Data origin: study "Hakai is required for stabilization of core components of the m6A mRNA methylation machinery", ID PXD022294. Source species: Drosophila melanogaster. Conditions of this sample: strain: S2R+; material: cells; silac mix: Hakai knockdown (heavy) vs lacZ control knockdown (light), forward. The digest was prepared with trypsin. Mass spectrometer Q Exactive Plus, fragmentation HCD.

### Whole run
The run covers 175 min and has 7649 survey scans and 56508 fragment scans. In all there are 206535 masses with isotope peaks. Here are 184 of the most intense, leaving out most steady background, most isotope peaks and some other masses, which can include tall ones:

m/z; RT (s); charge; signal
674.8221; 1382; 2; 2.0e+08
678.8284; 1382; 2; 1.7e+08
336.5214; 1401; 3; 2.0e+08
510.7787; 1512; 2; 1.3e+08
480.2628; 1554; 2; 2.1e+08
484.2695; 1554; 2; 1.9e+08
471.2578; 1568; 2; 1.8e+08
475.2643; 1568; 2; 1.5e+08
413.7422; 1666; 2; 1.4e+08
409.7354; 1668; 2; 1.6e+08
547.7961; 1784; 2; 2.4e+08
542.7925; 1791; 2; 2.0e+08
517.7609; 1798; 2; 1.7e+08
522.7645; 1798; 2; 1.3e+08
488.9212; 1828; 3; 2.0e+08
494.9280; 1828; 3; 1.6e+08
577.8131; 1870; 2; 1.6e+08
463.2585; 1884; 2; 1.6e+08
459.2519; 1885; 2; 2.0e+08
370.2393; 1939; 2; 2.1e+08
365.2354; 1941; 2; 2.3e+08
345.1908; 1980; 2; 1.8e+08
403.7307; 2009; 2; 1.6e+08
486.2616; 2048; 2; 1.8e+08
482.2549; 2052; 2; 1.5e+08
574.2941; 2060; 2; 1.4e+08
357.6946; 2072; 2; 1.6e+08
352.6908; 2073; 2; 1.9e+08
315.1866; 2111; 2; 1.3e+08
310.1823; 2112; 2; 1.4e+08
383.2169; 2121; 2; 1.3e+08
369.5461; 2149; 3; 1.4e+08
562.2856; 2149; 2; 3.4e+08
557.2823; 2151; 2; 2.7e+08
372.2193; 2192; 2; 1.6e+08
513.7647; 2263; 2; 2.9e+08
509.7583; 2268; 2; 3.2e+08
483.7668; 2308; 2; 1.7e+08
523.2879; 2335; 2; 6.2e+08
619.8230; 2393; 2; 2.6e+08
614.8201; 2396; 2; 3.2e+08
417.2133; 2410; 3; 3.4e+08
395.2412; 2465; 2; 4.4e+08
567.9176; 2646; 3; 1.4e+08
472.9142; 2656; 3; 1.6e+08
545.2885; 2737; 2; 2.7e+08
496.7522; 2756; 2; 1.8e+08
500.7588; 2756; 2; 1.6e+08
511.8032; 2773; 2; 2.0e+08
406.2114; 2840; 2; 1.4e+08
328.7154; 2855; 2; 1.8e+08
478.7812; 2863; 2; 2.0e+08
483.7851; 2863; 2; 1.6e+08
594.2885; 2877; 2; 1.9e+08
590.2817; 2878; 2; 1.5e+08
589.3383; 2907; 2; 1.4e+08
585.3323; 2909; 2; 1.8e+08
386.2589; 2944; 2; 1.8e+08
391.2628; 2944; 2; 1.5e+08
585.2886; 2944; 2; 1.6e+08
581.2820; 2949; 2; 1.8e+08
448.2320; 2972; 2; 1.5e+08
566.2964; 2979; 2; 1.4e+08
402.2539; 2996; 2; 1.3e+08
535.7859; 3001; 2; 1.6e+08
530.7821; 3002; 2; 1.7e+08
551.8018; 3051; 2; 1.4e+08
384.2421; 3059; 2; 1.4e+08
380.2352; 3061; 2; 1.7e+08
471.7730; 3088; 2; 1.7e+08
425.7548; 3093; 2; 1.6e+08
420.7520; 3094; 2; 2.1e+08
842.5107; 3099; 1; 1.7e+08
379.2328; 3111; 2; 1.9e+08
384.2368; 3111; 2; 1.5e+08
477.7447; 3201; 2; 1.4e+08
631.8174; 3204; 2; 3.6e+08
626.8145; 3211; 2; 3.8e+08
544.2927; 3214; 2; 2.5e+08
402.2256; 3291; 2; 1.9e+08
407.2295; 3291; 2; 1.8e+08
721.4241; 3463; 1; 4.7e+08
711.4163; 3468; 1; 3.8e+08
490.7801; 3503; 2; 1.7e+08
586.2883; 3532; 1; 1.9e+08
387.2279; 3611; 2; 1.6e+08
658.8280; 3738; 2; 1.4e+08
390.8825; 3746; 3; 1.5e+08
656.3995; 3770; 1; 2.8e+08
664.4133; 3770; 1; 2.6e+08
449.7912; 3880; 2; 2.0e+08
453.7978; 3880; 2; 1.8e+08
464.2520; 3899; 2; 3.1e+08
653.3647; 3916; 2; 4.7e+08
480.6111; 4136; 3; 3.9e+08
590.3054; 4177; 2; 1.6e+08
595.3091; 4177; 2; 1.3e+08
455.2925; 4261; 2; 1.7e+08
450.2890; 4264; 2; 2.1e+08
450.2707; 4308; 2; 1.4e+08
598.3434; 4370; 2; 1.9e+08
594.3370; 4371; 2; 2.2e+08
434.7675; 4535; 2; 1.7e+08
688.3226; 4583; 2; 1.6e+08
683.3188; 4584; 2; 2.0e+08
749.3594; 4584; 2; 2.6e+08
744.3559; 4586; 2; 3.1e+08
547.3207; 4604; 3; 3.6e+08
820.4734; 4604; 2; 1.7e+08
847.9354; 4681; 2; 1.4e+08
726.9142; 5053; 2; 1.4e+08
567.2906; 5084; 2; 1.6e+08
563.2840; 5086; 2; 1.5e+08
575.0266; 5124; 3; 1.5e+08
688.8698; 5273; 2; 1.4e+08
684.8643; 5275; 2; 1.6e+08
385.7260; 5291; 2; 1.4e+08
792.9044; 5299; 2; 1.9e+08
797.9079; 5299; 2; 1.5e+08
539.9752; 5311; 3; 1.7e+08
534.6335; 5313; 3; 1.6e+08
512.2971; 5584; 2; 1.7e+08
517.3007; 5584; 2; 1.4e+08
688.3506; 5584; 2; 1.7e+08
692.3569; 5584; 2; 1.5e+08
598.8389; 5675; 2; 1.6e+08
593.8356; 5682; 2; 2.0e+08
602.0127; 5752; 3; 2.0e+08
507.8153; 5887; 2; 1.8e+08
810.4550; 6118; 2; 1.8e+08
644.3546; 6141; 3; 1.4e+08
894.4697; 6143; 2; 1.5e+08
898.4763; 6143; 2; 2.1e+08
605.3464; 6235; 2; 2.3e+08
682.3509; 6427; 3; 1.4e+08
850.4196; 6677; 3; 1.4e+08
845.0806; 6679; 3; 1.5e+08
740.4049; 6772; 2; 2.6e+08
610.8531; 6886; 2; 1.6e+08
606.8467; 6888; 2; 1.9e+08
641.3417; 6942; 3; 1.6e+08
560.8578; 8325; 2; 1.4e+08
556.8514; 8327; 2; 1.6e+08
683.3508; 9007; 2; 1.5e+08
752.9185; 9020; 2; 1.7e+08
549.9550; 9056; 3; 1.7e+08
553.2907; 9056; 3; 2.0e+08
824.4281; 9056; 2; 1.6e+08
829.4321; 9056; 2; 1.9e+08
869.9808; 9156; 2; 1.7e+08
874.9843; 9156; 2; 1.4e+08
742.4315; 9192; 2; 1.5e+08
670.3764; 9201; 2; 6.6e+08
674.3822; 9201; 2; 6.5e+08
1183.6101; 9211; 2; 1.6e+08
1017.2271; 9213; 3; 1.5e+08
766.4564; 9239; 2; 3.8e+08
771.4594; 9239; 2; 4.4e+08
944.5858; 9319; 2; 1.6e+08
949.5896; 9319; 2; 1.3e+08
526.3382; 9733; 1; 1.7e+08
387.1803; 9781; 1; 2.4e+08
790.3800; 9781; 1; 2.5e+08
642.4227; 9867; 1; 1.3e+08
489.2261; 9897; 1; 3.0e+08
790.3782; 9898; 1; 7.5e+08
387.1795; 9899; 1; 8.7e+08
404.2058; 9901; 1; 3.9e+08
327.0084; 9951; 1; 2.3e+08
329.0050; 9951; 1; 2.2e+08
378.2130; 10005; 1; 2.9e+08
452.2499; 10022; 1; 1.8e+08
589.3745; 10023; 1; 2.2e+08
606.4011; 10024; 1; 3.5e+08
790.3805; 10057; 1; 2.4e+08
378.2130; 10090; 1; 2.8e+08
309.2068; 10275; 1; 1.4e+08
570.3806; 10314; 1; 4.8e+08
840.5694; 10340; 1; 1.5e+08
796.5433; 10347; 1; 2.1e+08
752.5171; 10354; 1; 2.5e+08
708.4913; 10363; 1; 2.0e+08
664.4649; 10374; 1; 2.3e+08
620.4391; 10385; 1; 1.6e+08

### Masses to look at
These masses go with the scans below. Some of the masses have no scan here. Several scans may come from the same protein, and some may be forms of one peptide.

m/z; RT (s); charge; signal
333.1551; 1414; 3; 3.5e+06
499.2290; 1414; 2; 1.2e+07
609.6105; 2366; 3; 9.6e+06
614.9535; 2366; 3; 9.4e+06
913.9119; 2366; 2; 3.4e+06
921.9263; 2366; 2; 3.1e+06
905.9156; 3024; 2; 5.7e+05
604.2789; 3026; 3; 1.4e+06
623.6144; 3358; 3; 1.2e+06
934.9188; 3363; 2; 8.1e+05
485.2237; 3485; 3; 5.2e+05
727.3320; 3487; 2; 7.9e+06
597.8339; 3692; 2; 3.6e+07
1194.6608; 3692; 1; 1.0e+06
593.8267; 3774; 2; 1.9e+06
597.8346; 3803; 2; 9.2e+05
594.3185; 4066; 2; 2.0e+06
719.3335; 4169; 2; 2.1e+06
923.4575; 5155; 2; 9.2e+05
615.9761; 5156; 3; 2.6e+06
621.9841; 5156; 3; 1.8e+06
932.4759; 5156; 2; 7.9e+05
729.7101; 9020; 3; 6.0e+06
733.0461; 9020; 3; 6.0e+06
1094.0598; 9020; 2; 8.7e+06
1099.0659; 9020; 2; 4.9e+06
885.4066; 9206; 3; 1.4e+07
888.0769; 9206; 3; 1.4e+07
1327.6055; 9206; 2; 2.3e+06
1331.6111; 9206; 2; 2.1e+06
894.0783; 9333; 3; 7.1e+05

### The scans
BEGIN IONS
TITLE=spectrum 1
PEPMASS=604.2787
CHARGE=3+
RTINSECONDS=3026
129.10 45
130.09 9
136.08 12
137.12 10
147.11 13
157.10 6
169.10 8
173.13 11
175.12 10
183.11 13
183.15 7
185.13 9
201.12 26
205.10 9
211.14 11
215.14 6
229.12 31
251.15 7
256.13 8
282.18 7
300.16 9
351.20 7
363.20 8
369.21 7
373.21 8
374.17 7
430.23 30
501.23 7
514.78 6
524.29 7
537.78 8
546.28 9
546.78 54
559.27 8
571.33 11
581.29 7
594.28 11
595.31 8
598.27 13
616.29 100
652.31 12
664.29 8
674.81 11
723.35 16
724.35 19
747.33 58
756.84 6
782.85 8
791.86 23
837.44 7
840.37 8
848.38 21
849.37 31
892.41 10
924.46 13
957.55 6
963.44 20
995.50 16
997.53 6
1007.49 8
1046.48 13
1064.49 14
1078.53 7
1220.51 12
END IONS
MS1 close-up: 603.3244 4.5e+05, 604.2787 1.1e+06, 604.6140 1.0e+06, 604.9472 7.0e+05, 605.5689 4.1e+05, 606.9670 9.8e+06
Candidate sequences:
  LDAYKADDATMGEGPEK, 99%
Peaks accounted for:
147.11,y1
373.21,y3
430.23,y4
559.27,y5
616.29,y6
747.33,y7
374.17,y7++
848.38,y8
1220.51,y12
674.81,y13++
791.86,y15++
849.37,y16++
229.12,b2
300.16,b3
892.41,b8
963.44,b9
1064.49,b10
598.27,b11++
129.10,y1-H2O
130.09,y1-NH3
782.85,y15-H2O++
840.37,y16-H2O++
1046.48,b10-H2O
201.12,a2
363.20,int. AYK
136.08,imm. Y
Likely co-fragmented peptide: IPASLASSGM(+15.99)VR, 2+, precursor 602.82. Ions: y1 175.12, b2 211.14, b3 282.18, b4 369.21, y6 652.31, y7 723.35

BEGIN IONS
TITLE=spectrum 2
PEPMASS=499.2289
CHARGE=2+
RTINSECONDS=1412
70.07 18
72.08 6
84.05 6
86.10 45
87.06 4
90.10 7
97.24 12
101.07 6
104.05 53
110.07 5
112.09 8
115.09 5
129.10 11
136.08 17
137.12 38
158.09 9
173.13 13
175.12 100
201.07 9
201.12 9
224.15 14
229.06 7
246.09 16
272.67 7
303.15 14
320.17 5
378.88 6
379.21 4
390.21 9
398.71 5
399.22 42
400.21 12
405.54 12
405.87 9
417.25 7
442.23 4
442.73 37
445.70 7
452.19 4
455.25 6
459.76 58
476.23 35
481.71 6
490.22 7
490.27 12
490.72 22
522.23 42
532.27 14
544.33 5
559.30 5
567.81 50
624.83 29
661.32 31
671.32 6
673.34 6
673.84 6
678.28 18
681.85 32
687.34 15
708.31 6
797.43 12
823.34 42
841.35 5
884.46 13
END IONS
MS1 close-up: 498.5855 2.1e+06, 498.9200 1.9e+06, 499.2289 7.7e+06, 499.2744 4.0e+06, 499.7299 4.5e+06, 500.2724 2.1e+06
Candidate sequences:
  YRSDWDR, 85%
Peaks accounted for:
175.12,y1
476.23,y3
678.28,y5
320.17,b2
522.23,b4
708.31,b5
823.34,b6
158.09,y1-NH3
303.15,b2-NH3
379.21,a3
490.22,parent-H2O++
490.72,parent-NH3++
112.09,imm. R-NH3
136.08,imm. Y

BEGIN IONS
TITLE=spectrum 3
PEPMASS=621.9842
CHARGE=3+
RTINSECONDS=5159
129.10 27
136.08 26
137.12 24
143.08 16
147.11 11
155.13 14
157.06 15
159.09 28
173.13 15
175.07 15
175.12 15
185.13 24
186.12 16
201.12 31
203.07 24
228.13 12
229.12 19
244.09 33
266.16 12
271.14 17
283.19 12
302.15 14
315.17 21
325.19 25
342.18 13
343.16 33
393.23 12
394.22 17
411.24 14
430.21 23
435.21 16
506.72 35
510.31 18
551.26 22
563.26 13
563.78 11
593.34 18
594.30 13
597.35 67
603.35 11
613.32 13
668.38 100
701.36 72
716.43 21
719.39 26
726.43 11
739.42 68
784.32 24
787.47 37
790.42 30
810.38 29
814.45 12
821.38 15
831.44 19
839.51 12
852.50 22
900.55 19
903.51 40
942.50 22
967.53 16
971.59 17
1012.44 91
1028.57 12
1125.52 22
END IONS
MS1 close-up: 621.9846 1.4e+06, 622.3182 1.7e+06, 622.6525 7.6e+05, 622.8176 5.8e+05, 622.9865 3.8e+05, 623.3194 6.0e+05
Candidate sequences:
  SDWDR(+10.01)NIDLAASVQQK(+8.01), 99%
Peaks accounted for:
155.13,y1
283.19,y2
411.24,y3
510.31,y4
597.35,y5
668.38,y6
739.42,y7
852.50,y8
967.53,y9
831.44,y14++
203.07,b2
784.32,b6
1012.44,b8
506.72,b8++
1125.52,b9
563.26,b9++
137.12,y1-H2O
266.16,y2-NH3
393.23,y3-H2O
394.22,y3-NH3
175.07,a2
143.08,int. AA
185.13,int. LA
201.12,int. ID-CO
228.13,int. NI
229.12,int. ID
315.17,int. SVQ
343.16,int. NID
159.09,imm. W

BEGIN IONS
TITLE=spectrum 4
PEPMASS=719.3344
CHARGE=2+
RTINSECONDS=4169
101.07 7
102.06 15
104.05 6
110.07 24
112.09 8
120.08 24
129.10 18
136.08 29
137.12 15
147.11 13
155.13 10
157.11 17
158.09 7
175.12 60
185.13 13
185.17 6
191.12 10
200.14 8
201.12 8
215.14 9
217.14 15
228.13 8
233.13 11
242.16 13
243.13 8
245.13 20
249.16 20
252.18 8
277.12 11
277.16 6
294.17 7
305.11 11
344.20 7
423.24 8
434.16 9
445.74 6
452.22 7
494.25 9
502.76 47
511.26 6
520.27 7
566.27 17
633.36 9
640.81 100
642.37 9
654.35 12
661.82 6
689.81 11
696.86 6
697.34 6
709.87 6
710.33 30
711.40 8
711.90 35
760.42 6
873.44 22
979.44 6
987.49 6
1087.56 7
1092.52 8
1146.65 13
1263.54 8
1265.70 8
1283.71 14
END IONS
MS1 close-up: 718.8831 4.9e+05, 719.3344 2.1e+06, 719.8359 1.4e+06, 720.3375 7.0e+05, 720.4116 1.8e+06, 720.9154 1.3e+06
Candidate sequences:
  (+42.01)-DFENPARPMYR, 70%
Peaks accounted for:
175.12,y1
566.27,y4
445.74,y7++
502.76,y8++
640.81,y10++
305.11,b2
434.16,b3
1263.54,b10
157.11,y1-H2O
158.09,y1-NH3
873.44,y7-NH3
987.49,y8-NH3
494.25,y8-NH3++
277.12,a2
710.33,parent-H2O++
102.06,imm. E
104.05,imm. M
112.09,imm. R-NH3
120.08,imm. F
136.08,imm. Y

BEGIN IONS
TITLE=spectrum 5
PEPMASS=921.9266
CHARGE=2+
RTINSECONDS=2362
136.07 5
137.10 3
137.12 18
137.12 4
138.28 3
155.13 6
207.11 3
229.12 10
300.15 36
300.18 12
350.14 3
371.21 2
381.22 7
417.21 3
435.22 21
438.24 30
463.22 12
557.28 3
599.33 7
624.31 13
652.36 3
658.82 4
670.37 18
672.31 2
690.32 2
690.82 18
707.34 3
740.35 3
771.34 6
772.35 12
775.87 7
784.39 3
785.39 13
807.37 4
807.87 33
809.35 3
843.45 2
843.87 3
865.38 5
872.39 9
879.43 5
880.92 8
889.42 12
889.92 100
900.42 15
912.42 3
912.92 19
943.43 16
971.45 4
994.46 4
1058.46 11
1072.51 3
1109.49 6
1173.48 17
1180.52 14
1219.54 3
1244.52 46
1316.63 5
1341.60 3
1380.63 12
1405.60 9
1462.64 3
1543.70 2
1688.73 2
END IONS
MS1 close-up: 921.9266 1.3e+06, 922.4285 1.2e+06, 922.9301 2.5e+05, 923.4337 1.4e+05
Against scan 1, the neutral mass is about 32.02 Da heavier. Recurring here: that scan's b2 and b3. Moved by the same mass, divided by the ion's charge: scan 1's y13++ to 690.82, y15++ to 807.87, y16++ to 865.38.
Candidate sequences:
  LDAYK(+8.01)ADDATM(+15.99)GEGPEK(+8.01), 99%
Peaks accounted for:
155.13,y1
381.22,y3
438.24,y4
624.31,y6
771.34,y7
872.39,y8
943.43,y9
1058.46,y10
1173.48,y11
1244.52,y12
1380.63,y13
690.82,y13++
1543.70,y14
772.35,y14++
807.87,y15++
865.38,y16++
229.12,b2
300.15,b3
463.22,b4
599.33,b5
670.37,b6
785.39,b7
900.42,b8
971.45,b9
1072.51,b10
1219.54,b11
1405.60,b13
1462.64,b14
1688.73,b16
137.12,y1-H2O
707.34,y7-CH4SO
879.43,y9-CH4SO
994.46,y10-CH4SO
1109.49,y11-CH4SO
1180.52,y12-CH4SO
1316.63,y13-CH4SO
658.82,y13-CH4SO++
740.35,y14-CH4SO++
775.87,y15-CH4SO++
652.36,b6-H2O
1341.60,b13-CH4SO
435.22,a4
889.92,parent-CH4SO++
912.92,parent-H2O++
300.18,int. YK(+8.01)
350.14,int. DAY
371.21,int. AYK(+8.01)
136.07,imm. Y

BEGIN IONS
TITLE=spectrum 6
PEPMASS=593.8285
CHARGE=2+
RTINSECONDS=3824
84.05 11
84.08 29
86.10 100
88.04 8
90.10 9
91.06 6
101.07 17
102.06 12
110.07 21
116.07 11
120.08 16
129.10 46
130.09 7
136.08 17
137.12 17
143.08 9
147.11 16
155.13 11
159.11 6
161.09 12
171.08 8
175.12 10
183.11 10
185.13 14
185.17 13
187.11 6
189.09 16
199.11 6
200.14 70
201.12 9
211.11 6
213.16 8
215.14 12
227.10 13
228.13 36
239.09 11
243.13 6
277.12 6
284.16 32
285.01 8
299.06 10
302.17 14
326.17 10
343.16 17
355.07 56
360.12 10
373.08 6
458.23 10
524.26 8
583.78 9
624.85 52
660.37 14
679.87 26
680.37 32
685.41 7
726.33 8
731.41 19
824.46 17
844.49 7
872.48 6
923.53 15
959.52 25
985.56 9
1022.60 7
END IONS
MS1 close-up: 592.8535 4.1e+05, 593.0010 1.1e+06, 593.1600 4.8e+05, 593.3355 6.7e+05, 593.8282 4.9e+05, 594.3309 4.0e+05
Candidate sequences:
  NIDLAASVQQK, 99%
Peaks accounted for:
147.11,y1
660.37,y6
731.41,y7
844.49,y8
959.52,y9
228.13,b2
343.16,b3
129.10,y1-H2O
130.09,y1-NH3
211.11,b2-NH3
200.14,a2
84.05,imm. Q-NH3
84.08,imm. K-NH3
86.10,imm. L/I
88.04,imm. D
101.07,imm. Q

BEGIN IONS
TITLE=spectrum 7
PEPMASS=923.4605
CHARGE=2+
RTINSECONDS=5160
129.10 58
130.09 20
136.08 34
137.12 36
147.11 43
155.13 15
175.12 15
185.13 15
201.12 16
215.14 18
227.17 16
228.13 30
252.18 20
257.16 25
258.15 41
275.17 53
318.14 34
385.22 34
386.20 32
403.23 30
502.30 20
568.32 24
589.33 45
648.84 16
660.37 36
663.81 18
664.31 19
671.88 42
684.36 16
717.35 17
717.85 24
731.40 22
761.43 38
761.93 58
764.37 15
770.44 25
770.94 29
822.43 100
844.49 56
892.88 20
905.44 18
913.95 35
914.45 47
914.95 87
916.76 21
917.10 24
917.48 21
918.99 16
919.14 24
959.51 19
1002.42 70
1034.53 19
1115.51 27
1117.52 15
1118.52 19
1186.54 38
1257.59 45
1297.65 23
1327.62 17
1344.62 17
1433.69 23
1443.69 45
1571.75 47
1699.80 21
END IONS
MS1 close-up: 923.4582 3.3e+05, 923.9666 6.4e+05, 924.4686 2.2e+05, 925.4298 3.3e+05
Against scan 6, this peptide measures about 659.26 Da heavier. Recurring here: scan 6's y1, y6, y7, y8 and y9. Shifted by that mass: that scan's b3 to 1002.42 (b8 here).
Candidate sequences:
  SDWDRNIDLAASVQQK, 99%
Peaks accounted for:
147.11,y1
275.17,y2
403.23,y3
502.30,y4
589.33,y5
660.37,y6
731.40,y7
844.49,y8
959.51,y9
671.88,y12++
822.43,y14++
1002.42,b8
1115.51,b9
1186.54,b10
1257.59,b11
1344.62,b12
1443.69,b13
1571.75,b14
1699.80,b15
129.10,y1-H2O
130.09,y1-NH3
257.16,y2-H2O
258.15,y2-NH3
385.22,y3-H2O
386.20,y3-NH3
663.81,b12-H2O++
914.45,parent-H2O++
914.95,parent-NH3++
185.13,int. LA
228.13,int. NI
664.31,b12-H2O++ M+1

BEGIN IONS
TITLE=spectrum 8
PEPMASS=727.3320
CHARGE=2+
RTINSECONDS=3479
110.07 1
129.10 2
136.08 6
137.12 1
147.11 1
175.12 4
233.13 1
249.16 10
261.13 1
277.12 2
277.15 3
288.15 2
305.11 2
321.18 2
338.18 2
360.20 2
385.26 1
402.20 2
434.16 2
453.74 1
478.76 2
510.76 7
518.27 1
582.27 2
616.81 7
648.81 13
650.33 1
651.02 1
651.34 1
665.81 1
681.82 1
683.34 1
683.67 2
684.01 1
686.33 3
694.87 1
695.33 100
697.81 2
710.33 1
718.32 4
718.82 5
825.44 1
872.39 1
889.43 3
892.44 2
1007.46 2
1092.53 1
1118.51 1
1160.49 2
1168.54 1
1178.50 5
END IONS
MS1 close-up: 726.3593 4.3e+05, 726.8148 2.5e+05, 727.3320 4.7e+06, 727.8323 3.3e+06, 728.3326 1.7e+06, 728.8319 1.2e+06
Candidate sequences:
  (+42.01)-DFENPARPM(+15.99)YR, 90%
Peaks accounted for:
175.12,y1
338.18,y2
582.27,y4
453.74,y7++
510.76,y8++
648.81,y10++
305.11,b2
434.16,b3
872.39,b7
518.27,y4-CH4SO
889.43,y7-NH3
478.76,y8-CH4SO++
616.81,y10-CH4SO++
277.12,a2
695.33,parent-CH4SO++
718.32,parent-H2O++
718.82,parent-NH3++
136.08,imm. Y

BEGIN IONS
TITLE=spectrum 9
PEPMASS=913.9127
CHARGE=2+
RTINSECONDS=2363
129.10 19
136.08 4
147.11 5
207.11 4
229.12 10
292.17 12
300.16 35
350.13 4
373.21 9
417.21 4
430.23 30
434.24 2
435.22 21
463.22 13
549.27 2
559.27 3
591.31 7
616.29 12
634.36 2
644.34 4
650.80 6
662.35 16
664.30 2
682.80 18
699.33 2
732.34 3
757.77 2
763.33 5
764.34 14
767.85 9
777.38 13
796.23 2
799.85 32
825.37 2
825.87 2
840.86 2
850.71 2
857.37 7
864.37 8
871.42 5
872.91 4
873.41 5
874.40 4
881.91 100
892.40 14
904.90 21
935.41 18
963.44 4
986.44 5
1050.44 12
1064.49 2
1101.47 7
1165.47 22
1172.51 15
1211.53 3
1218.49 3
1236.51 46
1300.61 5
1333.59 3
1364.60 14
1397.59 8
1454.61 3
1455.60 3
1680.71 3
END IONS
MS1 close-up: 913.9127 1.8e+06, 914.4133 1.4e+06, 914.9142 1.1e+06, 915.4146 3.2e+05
Relative to scan 1, the neutral mass is about 16.00 Da heavier. The peaks in common include that scan's b8, b9, b10, y1, y3, y4, y5 and y6. Shifted by that mass, divided by the ion's charge: that scan's y7 to 763.33, y8 to 864.37, y12 to 1236.51, y13++ to 682.80, y15++ to 799.85.
Candidate sequences:
  LDAYKADDATM(+15.99)GEGPEK, 99%
Peaks accounted for:
147.11,y1
373.21,y3
430.23,y4
559.27,y5
616.29,y6
763.33,y7
864.37,y8
935.41,y9
1050.44,y10
1165.47,y11
1236.51,y12
1364.60,y13
682.80,y13++
764.34,y14++
799.85,y15++
857.37,y16++
229.12,b2
300.16,b3
463.22,b4
591.31,b5
662.35,b6
777.38,b7
892.40,b8
963.44,b9
1064.49,b10
1211.53,b11
1397.59,b13
1454.61,b14
1680.71,b16
840.86,b16++
129.10,y1-H2O
699.33,y7-CH4SO
871.42,y9-CH4SO
986.44,y10-CH4SO
1101.47,y11-CH4SO
1172.51,y12-CH4SO
1218.49,y12-H2O
1300.61,y13-CH4SO
650.80,y13-CH4SO++
732.34,y14-CH4SO++
767.85,y15-CH4SO++
825.37,y16-CH4SO++
644.34,b6-H2O
874.40,b8-H2O
1333.59,b13-CH4SO
435.22,a4
634.36,a6
881.91,parent-CH4SO++
904.90,parent-H2O++
292.17,int. YK
350.13,int. DAY
434.24,int. AYKA
136.08,imm. Y
825.87,y16-CH4SO++ M+1
1455.60,b14 M+1

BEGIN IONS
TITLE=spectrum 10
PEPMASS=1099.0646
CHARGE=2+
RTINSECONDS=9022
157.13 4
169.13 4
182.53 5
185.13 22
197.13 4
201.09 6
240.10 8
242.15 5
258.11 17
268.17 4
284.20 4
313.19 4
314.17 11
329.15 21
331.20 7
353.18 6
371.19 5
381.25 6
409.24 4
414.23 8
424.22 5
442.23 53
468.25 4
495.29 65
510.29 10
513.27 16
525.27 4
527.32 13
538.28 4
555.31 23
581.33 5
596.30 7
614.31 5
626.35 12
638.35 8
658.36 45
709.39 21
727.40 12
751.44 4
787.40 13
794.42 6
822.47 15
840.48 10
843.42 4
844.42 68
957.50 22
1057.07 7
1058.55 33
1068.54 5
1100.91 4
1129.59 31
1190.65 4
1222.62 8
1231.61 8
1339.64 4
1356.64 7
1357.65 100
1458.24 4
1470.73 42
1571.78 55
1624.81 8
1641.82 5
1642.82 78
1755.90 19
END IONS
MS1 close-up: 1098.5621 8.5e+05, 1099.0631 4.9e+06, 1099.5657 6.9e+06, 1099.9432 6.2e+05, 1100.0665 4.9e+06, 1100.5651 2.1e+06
Candidate sequences:
  IAEQIATLC(+125.05)ATLGEYPNVR(+10.01), 99%
Peaks accounted for:
284.20,y2
495.29,y4
658.36,y5
787.40,y6
844.42,y7
957.50,y8
1058.55,y9
1129.59,y10
1357.65,y11
1470.73,y12
1571.78,y13
1642.82,y14
1755.90,y15
185.13,b2
314.17,b3
442.23,b4
555.31,b5
626.35,b6
727.40,b7
840.48,b8
1068.54,b9
1339.64,y11-H2O
1624.81,y14-H2O
424.22,b4-H2O
538.28,b5-NH3
709.39,b7-H2O
822.47,b8-H2O
1222.62,b11-H2O
157.13,a2
414.23,a4
527.32,a5
201.09,int. AE
240.10,int. EQ-H2O
242.15,int. QI
258.11,int. EQ
313.19,int. QIA
329.15,int. AEQ
353.18,int. EQI-H2O
371.19,int. EQI

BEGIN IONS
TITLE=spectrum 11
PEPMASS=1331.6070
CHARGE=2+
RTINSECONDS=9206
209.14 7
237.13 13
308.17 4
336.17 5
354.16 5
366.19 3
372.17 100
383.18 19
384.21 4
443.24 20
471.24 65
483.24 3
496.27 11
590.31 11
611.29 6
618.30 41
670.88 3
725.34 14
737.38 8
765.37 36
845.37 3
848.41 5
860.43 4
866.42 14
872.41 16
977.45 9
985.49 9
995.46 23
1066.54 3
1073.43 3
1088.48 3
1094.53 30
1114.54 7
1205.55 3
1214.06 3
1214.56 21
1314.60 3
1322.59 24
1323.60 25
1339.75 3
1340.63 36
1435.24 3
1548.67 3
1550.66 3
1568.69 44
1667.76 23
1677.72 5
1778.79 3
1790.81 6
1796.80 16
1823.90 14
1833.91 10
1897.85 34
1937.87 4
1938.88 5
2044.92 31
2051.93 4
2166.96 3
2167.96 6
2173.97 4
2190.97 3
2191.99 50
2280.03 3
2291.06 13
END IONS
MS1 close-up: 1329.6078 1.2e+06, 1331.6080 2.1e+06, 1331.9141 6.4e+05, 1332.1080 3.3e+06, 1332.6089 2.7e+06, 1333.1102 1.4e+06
Candidate sequences:
  YAHVFFTEVC(+125.05)PEELFNDLC(+125.05)K(+8.01), 99%
Peaks accounted for:
383.18,y2
496.27,y3
611.29,y4
725.34,y5
872.41,y6
985.49,y7
1114.54,y8
1340.63,y10
1568.69,y11
1667.76,y12
1796.80,y13
1897.85,y14
2044.92,y15
2191.99,y16
2291.06,y17
1214.56,y18++
372.17,b3
471.24,b4
618.30,b5
765.37,b6
866.42,b7
995.46,b8
1094.53,b9
1322.59,b10
1677.72,b13
1790.81,b14
1937.87,b15
2051.93,b16
2166.96,b17
2280.03,b18
1323.60,y10-NH3
1778.79,y13-H2O
2173.97,y16-H2O
1205.55,y18-H2O++
354.16,b3-H2O
848.41,b7-H2O
977.45,b8-H2O
443.24,a4
590.31,a5
737.38,a6
1066.54,a9
209.14,int. HV-CO
237.13,int. HV
308.17,int. AHV
384.21,int. HVF
1938.88,b15 M+1
2167.96,b17 M+1

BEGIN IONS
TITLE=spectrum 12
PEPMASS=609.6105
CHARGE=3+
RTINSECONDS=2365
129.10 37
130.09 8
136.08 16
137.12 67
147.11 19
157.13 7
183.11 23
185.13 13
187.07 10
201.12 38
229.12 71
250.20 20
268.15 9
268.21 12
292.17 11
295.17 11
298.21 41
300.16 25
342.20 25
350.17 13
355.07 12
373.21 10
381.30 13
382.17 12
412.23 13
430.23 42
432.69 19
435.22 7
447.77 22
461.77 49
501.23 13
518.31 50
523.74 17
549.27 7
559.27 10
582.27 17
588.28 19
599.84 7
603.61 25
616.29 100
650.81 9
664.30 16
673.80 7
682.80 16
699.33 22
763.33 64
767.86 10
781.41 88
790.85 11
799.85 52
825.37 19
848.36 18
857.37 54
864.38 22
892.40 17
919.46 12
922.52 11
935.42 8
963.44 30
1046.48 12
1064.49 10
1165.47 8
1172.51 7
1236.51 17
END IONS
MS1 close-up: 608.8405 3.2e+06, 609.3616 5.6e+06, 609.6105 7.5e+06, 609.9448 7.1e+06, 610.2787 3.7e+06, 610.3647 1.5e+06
Same neutral mass as scan 9, in a different charge state and at about the same time. The peaks in common include that scan's y7, y8, y9, y11, y12, y13++, y15++ and y16++.
Candidate sequences:
  LDAYKADDATM(+15.99)GEGPEK, 99%
Peaks accounted for:
147.11,y1
373.21,y3
430.23,y4
559.27,y5
616.29,y6
763.33,y7
382.17,y7++
864.38,y8
432.69,y8++
935.42,y9
1165.47,y11
1236.51,y12
682.80,y13++
799.85,y15++
857.37,y16++
229.12,b2
300.16,b3
892.40,b8
963.44,b9
1064.49,b10
129.10,y1-H2O
130.09,y1-NH3
699.33,y7-CH4SO
350.17,y7-CH4SO++
1172.51,y12-CH4SO
650.81,y13-CH4SO++
673.80,y13-H2O++
767.86,y15-CH4SO++
790.85,y15-H2O++
825.37,y16-CH4SO++
848.36,y16-H2O++
1046.48,b10-H2O
523.74,b10-H2O++
201.12,a2
588.28,parent-CH4SO+++
603.61,parent-H2O+++
187.07,int. DA
292.17,int. YK
136.08,imm. Y

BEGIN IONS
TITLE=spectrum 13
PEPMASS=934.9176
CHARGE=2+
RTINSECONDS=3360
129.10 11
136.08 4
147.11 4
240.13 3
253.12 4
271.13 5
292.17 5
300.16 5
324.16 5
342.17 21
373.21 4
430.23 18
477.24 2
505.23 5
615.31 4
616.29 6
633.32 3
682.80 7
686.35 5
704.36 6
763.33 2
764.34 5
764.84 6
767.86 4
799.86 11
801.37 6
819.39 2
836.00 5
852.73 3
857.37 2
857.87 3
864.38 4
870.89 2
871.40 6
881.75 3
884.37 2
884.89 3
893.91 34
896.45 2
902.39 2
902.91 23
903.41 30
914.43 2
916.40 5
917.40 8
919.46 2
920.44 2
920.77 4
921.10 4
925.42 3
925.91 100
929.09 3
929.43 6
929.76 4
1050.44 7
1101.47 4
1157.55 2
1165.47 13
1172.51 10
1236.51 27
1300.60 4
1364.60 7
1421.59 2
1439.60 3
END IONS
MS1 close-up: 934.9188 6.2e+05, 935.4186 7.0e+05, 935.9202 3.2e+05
Against scan 9, the neutral mass is about 42.01 Da heavier. Shared peaks include scan 9's y10, y11, y12, y13, y13++, y14++, y15++ and y16++. Moved by the same mass: that scan's b2 to 271.13, b3 to 342.17, b4 to 505.23, b5 to 633.32, b6 to 704.36.
Candidate sequences:
  (+42.01)-LDAYKADDATM(+15.99)GEGPEK, 85%
Peaks accounted for:
147.11,y1
373.21,y3
430.23,y4
616.29,y6
763.33,y7
864.38,y8
1050.44,y10
1165.47,y11
1236.51,y12
1364.60,y13
682.80,y13++
764.34,y14++
799.86,y15++
857.37,y16++
271.13,b2
342.17,b3
505.23,b4
633.32,b5
704.36,b6
819.39,b7
1439.60,b13
129.10,y1-H2O
1101.47,y11-CH4SO
1172.51,y12-CH4SO
1300.60,y13-CH4SO
767.86,y15-CH4SO++
253.12,b2-H2O
324.16,b3-H2O
615.31,b5-H2O
686.35,b6-H2O
801.37,b7-H2O
916.40,b8-H2O
1421.59,b13-H2O
477.24,a4
902.91,parent-CH4SO++
925.91,parent-H2O++
292.17,int. YK
136.08,imm. Y
764.84,y14++ M+1
857.87,y16++ M+1
903.41,parent-CH4SO++ M+1

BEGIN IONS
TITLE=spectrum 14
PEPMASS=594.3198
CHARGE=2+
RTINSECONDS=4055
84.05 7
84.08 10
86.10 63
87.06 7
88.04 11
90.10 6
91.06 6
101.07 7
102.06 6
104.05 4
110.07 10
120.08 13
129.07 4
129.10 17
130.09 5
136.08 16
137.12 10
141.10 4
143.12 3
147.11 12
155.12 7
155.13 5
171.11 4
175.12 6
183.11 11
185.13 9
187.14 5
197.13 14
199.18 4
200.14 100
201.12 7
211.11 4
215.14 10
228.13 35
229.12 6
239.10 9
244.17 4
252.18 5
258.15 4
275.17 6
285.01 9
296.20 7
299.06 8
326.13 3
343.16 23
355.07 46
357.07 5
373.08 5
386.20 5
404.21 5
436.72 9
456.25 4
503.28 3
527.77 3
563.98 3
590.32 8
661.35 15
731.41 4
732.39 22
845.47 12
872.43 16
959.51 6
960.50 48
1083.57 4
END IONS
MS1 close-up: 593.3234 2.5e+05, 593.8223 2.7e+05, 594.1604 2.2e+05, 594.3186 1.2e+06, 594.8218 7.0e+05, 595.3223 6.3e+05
Against scan 6, this peptide measures about 0.98 Da heavier. The peaks in common include scan 6's b2, b3 and y1. Moved by the same mass: scan 6's y6 to 661.35, y7 to 732.39, y8 to 845.47, y9 to 960.50.
Candidate sequences:
  NIDLAASVQ(+0.98)QK, 95%
Peaks accounted for:
147.11,y1
275.17,y2
404.21,y3
503.28,y4
590.32,y5
661.35,y6
732.39,y7
845.47,y8
960.50,y9
228.13,b2
343.16,b3
456.25,b4
129.10,y1-H2O
130.09,y1-NH3
258.15,y2-NH3
386.20,y3-H2O
211.11,b2-NH3
326.13,b3-NH3
87.06,a1
200.14,a2
185.13,int. LA
201.12,int. ID-CO
229.12,int. ID
84.05,imm. Q-NH3
84.08,imm. K-NH3
86.10,imm. L/I
88.04,imm. D
101.07,imm. Q

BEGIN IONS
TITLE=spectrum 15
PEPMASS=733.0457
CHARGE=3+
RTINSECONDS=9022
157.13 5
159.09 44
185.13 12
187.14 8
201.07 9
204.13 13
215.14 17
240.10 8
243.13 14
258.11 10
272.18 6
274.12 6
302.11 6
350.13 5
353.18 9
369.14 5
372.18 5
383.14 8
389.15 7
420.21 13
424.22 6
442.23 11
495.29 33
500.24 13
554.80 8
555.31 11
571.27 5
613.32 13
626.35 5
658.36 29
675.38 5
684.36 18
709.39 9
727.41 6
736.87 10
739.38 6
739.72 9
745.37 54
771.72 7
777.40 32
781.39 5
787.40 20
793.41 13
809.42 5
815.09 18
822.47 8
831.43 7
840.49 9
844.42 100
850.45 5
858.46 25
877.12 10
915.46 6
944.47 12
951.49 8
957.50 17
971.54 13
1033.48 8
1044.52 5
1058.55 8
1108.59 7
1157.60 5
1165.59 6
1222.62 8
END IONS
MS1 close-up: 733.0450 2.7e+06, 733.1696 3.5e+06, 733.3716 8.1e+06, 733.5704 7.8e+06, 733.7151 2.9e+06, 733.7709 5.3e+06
Same neutral mass as scan 10, at another charge and at about the same time. The peaks in common include that scan's b6, b8, y4, y5, y6, y7, y8 and y9.
Candidate sequences:
  IAEQIATLC(+125.05)ATLGEYPNVR(+10.01), 99%
Peaks accounted for:
495.29,y4
658.36,y5
787.40,y6
844.42,y7
957.50,y8
1058.55,y9
185.13,b2
442.23,b4
555.31,b5
626.35,b6
840.49,b8
424.22,b4-H2O
709.39,b7-H2O
822.47,b8-H2O
1222.62,b11-H2O
157.13,a2
350.13,int. GEY

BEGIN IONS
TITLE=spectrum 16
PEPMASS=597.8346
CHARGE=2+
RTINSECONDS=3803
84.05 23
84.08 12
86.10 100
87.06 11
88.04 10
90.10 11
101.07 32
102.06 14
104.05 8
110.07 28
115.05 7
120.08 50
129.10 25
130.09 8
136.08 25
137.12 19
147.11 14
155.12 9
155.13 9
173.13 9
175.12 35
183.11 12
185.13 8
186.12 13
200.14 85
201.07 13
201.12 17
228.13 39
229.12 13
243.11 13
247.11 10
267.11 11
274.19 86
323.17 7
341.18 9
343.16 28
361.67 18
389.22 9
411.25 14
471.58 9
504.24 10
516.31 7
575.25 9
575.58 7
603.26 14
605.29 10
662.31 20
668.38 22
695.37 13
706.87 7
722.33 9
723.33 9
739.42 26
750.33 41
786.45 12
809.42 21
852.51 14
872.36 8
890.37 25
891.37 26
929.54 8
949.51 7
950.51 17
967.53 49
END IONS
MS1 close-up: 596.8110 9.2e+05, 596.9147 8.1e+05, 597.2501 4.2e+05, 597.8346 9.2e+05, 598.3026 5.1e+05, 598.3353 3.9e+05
Compared with scan 6, the neutral mass is about 8.01 Da heavier. Shared peaks include scan 6's b2 and b3. Shifted by that mass: scan 6's y1 to 155.13, y6 to 668.38, y7 to 739.42, y8 to 852.51, y9 to 967.53.
Candidate sequences:
  NIDLAASVQQK(+8.01), 99%
Peaks accounted for:
155.13,y1
411.25,y3
668.38,y6
739.42,y7
852.51,y8
967.53,y9
228.13,b2
343.16,b3
137.12,y1-H2O
949.51,y9-H2O
950.51,y9-NH3
87.06,a1
200.14,a2
84.05,imm. Q-NH3
86.10,imm. L/I
88.04,imm. D
101.07,imm. Q

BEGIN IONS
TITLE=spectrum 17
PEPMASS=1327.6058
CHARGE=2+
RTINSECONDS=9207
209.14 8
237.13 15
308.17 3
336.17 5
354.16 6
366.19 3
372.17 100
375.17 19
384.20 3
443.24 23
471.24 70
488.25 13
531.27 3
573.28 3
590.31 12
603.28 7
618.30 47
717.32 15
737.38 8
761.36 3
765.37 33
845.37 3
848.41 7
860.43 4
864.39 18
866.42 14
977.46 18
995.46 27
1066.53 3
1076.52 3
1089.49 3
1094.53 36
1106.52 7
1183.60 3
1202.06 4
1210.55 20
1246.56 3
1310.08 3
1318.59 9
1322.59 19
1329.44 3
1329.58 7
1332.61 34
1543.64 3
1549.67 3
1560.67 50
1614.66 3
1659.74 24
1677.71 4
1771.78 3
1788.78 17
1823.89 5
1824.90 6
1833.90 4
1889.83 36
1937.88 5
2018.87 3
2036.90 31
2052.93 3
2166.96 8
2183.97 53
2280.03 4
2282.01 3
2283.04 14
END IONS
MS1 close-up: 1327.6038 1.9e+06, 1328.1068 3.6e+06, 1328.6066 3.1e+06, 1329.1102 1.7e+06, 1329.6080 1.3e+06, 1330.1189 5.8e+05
Against scan 11, the neutral mass is about 8.00 Da lighter. Shared peaks include scan 11's b7, b8, b9, b10, b13, b15, b17 and b18. Moved by the same mass: scan 11's y3 to 488.25, y4 to 603.28, y5 to 717.32, y6 to 864.39, y8 to 1106.52.
Candidate sequences:
  YAHVFFTEVC(+125.05)PEELFNDLC(+125.05)K, 99%
Peaks accounted for:
375.17,y2
488.25,y3
603.28,y4
717.32,y5
864.39,y6
1106.52,y8
1332.61,y10
1560.67,y11
1659.74,y12
1788.78,y13
1889.83,y14
2036.90,y15
2183.97,y16
2283.04,y17
1210.55,y18++
372.17,b3
471.24,b4
618.30,b5
765.37,b6
866.42,b7
995.46,b8
1094.53,b9
1322.59,b10
1677.71,b13
1937.88,b15
2166.96,b17
2280.03,b18
1089.49,y8-NH3
1543.64,y11-NH3
354.16,b3-H2O
848.41,b7-H2O
1076.52,b9-H2O
443.24,a4
590.31,a5
737.38,a6
1066.53,a9
1318.59,parent-H2O++
209.14,int. HV-CO
237.13,int. HV
308.17,int. AHV
384.20,int. HVF
531.27,int. HVFF

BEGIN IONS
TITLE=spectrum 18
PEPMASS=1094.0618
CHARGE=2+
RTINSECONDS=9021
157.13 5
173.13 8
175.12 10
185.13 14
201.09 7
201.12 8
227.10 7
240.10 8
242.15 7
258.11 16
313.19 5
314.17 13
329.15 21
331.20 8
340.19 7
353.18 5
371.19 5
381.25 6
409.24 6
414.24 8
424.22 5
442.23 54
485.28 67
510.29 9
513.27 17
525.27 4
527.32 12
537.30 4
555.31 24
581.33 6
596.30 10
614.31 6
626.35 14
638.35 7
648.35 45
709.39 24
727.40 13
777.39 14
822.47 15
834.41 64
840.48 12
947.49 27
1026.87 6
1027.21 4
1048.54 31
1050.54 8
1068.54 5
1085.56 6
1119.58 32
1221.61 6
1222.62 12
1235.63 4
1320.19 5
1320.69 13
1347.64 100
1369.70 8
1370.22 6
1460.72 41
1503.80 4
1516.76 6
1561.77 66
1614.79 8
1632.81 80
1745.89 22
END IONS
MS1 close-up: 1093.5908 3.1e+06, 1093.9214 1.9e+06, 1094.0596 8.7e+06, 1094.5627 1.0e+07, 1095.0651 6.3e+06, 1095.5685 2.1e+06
Compared with scan 10, this peptide measures about 10.01 Da lighter. Shared peaks include that scan's b2, b3, b4, b5, b6, b7, b8 and b9. Shifted by that mass: that scan's y4 to 485.28, y5 to 648.35, y6 to 777.39, y7 to 834.41, y8 to 947.49.
Candidate sequences:
  IAEQIATLC(+125.05)ATLGEYPNVR, 99%
Peaks accounted for:
175.12,y1
485.28,y4
648.35,y5
777.39,y6
834.41,y7
947.49,y8
1048.54,y9
1119.58,y10
1347.64,y11
1460.72,y12
1561.77,y13
1632.81,y14
1745.89,y15
185.13,b2
314.17,b3
442.23,b4
555.31,b5
626.35,b6
727.40,b7
840.48,b8
1068.54,b9
1614.79,y14-H2O
424.22,b4-H2O
537.30,b5-H2O
709.39,b7-H2O
822.47,b8-H2O
1050.54,b9-H2O
1222.62,b11-H2O
157.13,a2
414.24,a4
527.32,a5
201.09,int. AE
240.10,int. EQ-H2O
242.15,int. QI
258.11,int. EQ
313.19,int. QIA
329.15,int. AEQ
353.18,int. EQI-H2O
371.19,int. EQI

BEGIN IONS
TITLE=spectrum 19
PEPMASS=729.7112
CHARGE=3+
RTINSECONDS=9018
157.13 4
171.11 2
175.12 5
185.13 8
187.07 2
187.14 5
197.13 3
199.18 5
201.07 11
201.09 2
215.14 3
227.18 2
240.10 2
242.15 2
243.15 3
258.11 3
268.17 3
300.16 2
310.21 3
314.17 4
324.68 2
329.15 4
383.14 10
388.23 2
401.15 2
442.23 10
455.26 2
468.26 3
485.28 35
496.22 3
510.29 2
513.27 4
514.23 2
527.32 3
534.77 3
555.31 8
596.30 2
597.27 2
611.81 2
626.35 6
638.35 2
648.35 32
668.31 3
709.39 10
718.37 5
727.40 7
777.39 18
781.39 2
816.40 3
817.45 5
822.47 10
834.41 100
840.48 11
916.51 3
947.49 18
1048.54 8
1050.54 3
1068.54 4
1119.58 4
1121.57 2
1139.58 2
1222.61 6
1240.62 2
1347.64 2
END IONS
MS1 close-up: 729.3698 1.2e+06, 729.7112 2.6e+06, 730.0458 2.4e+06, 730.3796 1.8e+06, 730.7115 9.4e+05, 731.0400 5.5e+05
Same neutral mass as scan 18, in a different charge state and at about the same time. The peaks in common include that scan's y4, y5, y6, y7, y8, y9, y10 and y11.
Candidate sequences:
  IAEQIATLC(+125.05)ATLGEYPNVR, 99%
Peaks accounted for:
175.12,y1
388.23,y3
485.28,y4
243.15,y4++
648.35,y5
324.68,y5++
777.39,y6
834.41,y7
947.49,y8
1048.54,y9
1119.58,y10
1347.64,y11
781.39,y13++
185.13,b2
314.17,b3
442.23,b4
555.31,b5
626.35,b6
727.40,b7
840.48,b8
1068.54,b9
1139.58,b10
1240.62,b11
468.26,y4-NH3
816.40,y7-H2O
709.39,b7-H2O
822.47,b8-H2O
1050.54,b9-H2O
1121.57,b10-H2O
1222.61,b11-H2O
157.13,a2
527.32,a5
171.11,int. LG
187.07,int. GE
187.14,int. TL-CO
197.13,int. TL-H2O
201.09,int. AE
215.14,int. TL
240.10,int. EQ-H2O
242.15,int. QI
258.11,int. EQ
300.16,int. LGE
329.15,int. AEQ
383.14,int. C(+125.05)AT-H2O
401.15,int. C(+125.05)AT
514.23,int. ATLC(+125.05)

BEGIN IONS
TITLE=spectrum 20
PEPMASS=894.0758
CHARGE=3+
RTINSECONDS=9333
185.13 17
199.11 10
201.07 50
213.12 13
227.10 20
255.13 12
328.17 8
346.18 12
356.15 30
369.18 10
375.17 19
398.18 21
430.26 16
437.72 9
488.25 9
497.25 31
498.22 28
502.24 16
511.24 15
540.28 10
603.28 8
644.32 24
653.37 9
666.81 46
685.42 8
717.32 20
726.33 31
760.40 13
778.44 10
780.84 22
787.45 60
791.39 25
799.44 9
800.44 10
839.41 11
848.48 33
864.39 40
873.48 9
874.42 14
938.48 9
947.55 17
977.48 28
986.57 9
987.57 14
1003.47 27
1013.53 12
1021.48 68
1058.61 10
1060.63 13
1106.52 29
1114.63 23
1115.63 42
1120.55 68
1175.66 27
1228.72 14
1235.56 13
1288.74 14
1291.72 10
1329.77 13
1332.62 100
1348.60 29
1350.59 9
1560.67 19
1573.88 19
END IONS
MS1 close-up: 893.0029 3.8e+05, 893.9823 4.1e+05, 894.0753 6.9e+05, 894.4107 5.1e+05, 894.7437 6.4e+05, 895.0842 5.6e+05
Against scan 17, the neutral mass is about 26.01 Da heavier. Recurring here: scan 17's y2, y3, y4, y5, y6, y8, y10 and y11. Moved by the same mass: that scan's b3 to 398.18, b4 to 497.25, b5 to 644.32, b6 to 791.39, b8 to 1021.48.
Candidate sequences:
  (+26.02)-YAHVFFTEVC(+125.05)PEELFNDLC(+125.05)K, 60%
Peaks accounted for:
375.17,y2
488.25,y3
603.28,y4
717.32,y5
864.39,y6
977.48,y7
1106.52,y8
1235.56,y9
1332.62,y10
666.81,y10++
1560.67,y11
780.84,y11++
398.18,b3
497.25,b4
644.32,b5
791.39,b6
1021.48,b8
511.24,b8++
1120.55,b9
1348.60,b10
874.42,b7-H2O
437.72,b7-H2O++
1003.47,b8-H2O
502.24,b8-H2O++
199.11,int. PE-CO
227.10,int. PE
356.15,int. PEE

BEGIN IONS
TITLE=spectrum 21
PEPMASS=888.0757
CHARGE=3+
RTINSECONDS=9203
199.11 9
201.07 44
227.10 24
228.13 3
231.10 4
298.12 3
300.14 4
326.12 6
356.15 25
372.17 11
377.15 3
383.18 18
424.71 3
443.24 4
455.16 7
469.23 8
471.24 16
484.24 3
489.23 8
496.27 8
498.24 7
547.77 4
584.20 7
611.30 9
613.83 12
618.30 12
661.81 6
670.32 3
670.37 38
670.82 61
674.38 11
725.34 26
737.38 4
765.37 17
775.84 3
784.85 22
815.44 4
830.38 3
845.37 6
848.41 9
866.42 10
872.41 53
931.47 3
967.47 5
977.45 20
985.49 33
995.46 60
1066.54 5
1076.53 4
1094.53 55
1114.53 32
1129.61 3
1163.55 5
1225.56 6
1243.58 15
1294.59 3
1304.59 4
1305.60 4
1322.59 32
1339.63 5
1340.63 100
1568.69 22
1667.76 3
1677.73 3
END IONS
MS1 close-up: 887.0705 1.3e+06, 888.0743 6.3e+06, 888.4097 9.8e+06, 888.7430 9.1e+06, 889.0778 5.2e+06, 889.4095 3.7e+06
The same neutral mass as scan 11, in a different charge state and at about the same time. Shared peaks include that scan's y4, y5, y6, y7, y8, y10, y11 and y12.
Candidate sequences:
  YAHVFFTEVC(+125.05)PEELFNDLC(+125.05)K(+8.01), 99%
Peaks accounted for:
383.18,y2
496.27,y3
611.30,y4
725.34,y5
872.41,y6
985.49,y7
1114.53,y8
1243.58,y9
1340.63,y10
670.82,y10++
1568.69,y11
784.85,y11++
1667.76,y12
372.17,b3
471.24,b4
618.30,b5
765.37,b6
866.42,b7
995.46,b8
498.24,b8++
1094.53,b9
547.77,b9++
1322.59,b10
1677.73,b13
1225.56,y9-H2O
775.84,y11-H2O++
848.41,b7-H2O
424.71,b7-H2O++
977.45,b8-H2O
489.23,b8-H2O++
1304.59,b10-H2O
443.24,a4
737.38,a6
967.47,a8
1066.54,a9
1294.59,a10
199.11,int. PE-CO
227.10,int. PE
231.10,int. TE
298.12,int. C(+125.05)P-CO
326.12,int. C(+125.05)P
356.15,int. PEE
377.15,int. FND
455.16,int. C(+125.05)PE
469.23,int. PEEL
584.20,int. C(+125.05)PEE
1305.60,b10-H2O M+1

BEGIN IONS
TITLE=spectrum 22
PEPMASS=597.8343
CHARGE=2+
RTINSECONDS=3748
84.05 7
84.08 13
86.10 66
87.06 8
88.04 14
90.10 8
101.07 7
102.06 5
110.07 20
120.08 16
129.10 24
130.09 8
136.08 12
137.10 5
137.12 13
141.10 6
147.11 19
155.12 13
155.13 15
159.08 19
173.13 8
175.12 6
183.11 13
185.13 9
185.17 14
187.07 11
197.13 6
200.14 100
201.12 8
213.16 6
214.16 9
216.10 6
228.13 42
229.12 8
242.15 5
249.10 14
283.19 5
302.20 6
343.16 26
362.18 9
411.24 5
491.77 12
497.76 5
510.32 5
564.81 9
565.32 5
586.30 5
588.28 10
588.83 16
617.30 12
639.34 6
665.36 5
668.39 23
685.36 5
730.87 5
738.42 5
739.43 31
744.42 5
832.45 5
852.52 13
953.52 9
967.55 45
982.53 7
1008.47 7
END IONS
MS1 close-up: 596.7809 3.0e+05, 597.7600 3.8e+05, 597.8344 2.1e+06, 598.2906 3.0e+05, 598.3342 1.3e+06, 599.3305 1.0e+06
Same precursor as scan 16. Recurring here: that scan's b2, b3, y1, y3, y6 and y7.
Candidate sequences:
  NIDLAASVQQK(+8.01), 99%
Peaks accounted for:
155.13,y1
283.19,y2
411.24,y3
510.32,y4
668.39,y6
739.43,y7
228.13,b2
343.16,b3
685.36,b7
137.12,y1-H2O
87.06,a1
200.14,a2
588.83,parent-H2O++
159.08,int. AS
185.13,int. LA
201.12,int. ID-CO
229.12,int. ID
84.05,imm. Q-NH3
86.10,imm. L/I
88.04,imm. D
101.07,imm. Q

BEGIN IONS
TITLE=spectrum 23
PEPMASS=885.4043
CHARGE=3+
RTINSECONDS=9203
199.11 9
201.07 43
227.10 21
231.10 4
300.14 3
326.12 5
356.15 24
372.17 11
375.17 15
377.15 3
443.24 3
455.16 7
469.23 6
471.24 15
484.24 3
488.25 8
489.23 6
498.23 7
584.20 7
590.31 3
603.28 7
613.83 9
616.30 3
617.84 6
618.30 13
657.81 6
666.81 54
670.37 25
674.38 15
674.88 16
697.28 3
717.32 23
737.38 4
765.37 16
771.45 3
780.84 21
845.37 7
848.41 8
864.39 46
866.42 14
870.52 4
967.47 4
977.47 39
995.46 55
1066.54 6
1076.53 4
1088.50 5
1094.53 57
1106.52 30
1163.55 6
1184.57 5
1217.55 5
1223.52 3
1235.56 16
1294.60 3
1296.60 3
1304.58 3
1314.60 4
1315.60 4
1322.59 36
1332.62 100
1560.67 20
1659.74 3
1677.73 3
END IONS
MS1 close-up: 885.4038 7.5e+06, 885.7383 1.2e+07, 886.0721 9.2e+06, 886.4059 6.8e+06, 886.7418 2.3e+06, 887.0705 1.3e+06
Same neutral mass as scan 17, at another charge and at about the same time. The peaks in common include scan 17's y3, y4, y5, y6, y8, y10, y11 and y12.
Candidate sequences:
  YAHVFFTEVC(+125.05)PEELFNDLC(+125.05)K, 99%
Peaks accounted for:
375.17,y2
488.25,y3
603.28,y4
717.32,y5
864.39,y6
977.47,y7
1106.52,y8
1235.56,y9
1332.62,y10
666.81,y10++
1560.67,y11
780.84,y11++
1659.74,y12
372.17,b3
471.24,b4
618.30,b5
765.37,b6
866.42,b7
995.46,b8
498.23,b8++
1094.53,b9
1322.59,b10
1677.73,b13
1088.50,y8-H2O
1217.55,y9-H2O
1314.60,y10-H2O
1315.60,y10-NH3
657.81,y10-H2O++
848.41,b7-H2O
489.23,b8-H2O++
1076.53,b9-H2O
1304.58,b10-H2O
443.24,a4
590.31,a5
737.38,a6
967.47,a8
1066.54,a9
1294.60,a10
199.11,int. PE-CO
227.10,int. PE
231.10,int. TE
326.12,int. C(+125.05)P
356.15,int. PEE
377.15,int. FND
455.16,int. C(+125.05)PE
469.23,int. PEEL
584.20,int. C(+125.05)PEE
616.30,int. PEELF

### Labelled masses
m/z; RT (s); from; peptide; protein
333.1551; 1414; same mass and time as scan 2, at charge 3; YRSDWDR; Rop
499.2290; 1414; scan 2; YRSDWDR; Rop
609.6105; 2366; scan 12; LDAYKADDATM(+15.99)GEGPEK; Rop
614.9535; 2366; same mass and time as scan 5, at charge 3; LDAYK(+8.01)ADDATM(+15.99)GEGPEK(+8.01); Rop
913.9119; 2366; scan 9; LDAYKADDATM(+15.99)GEGPEK; Rop
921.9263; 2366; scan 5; LDAYK(+8.01)ADDATM(+15.99)GEGPEK(+8.01); Rop
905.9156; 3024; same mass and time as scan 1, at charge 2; LDAYKADDATMGEGPEK; Rop
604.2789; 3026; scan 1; LDAYKADDATMGEGPEK; Rop
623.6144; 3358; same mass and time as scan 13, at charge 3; (+42.01)-LDAYKADDATM(+15.99)GEGPEK; Rop
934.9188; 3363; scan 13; (+42.01)-LDAYKADDATM(+15.99)GEGPEK; Rop
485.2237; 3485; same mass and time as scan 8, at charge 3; (+42.01)-DFENPARPM(+15.99)YR; Rop
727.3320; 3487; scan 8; (+42.01)-DFENPARPM(+15.99)YR; Rop
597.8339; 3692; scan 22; NIDLAASVQQK(+8.01); Rop
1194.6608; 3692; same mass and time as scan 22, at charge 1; NIDLAASVQQK(+8.01); Rop
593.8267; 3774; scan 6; NIDLAASVQQK; Rop
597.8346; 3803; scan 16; NIDLAASVQQK(+8.01); Rop
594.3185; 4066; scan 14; NIDLAASVQ(+0.98)QK; Rop
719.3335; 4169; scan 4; (+42.01)-DFENPARPMYR (uncertain); Rop, if the peptide is right
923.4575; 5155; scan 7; SDWDRNIDLAASVQQK; Rop
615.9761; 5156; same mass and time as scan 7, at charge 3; SDWDRNIDLAASVQQK; Rop
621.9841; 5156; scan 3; SDWDR(+10.01)NIDLAASVQQK(+8.01); Rop
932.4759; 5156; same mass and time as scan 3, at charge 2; SDWDR(+10.01)NIDLAASVQQK(+8.01); Rop
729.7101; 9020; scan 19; IAEQIATLC(+125.05)ATLGEYPNVR; Rop
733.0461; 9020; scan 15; IAEQIATLC(+125.05)ATLGEYPNVR(+10.01); Rop
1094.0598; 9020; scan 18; IAEQIATLC(+125.05)ATLGEYPNVR; Rop
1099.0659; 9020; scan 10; IAEQIATLC(+125.05)ATLGEYPNVR(+10.01); Rop
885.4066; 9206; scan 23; YAHVFFTEVC(+125.05)PEELFNDLC(+125.05)K; Rop
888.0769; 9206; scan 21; YAHVFFTEVC(+125.05)PEELFNDLC(+125.05)K(+8.01); Rop
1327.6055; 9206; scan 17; YAHVFFTEVC(+125.05)PEELFNDLC(+125.05)K; Rop
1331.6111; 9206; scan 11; YAHVFFTEVC(+125.05)PEELFNDLC(+125.05)K(+8.01); Rop
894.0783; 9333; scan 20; (+26.02)-YAHVFFTEVC(+125.05)PEELFNDLC(+125.05)K (uncertain); Rop, if the peptide is right

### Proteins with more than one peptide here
- Scans 1, 2, 3, 5, 6, 7, 8, 9, 10, 11, 12, 13, 14, 15, 16, 17, 18, 19, 21, 22 and 23: 7 peptides of Protein ROP (Rop, Q07327). These scans cover residues 101-131 and 183-236 of its 597 residues. Scans 4 and 20 may belong here too.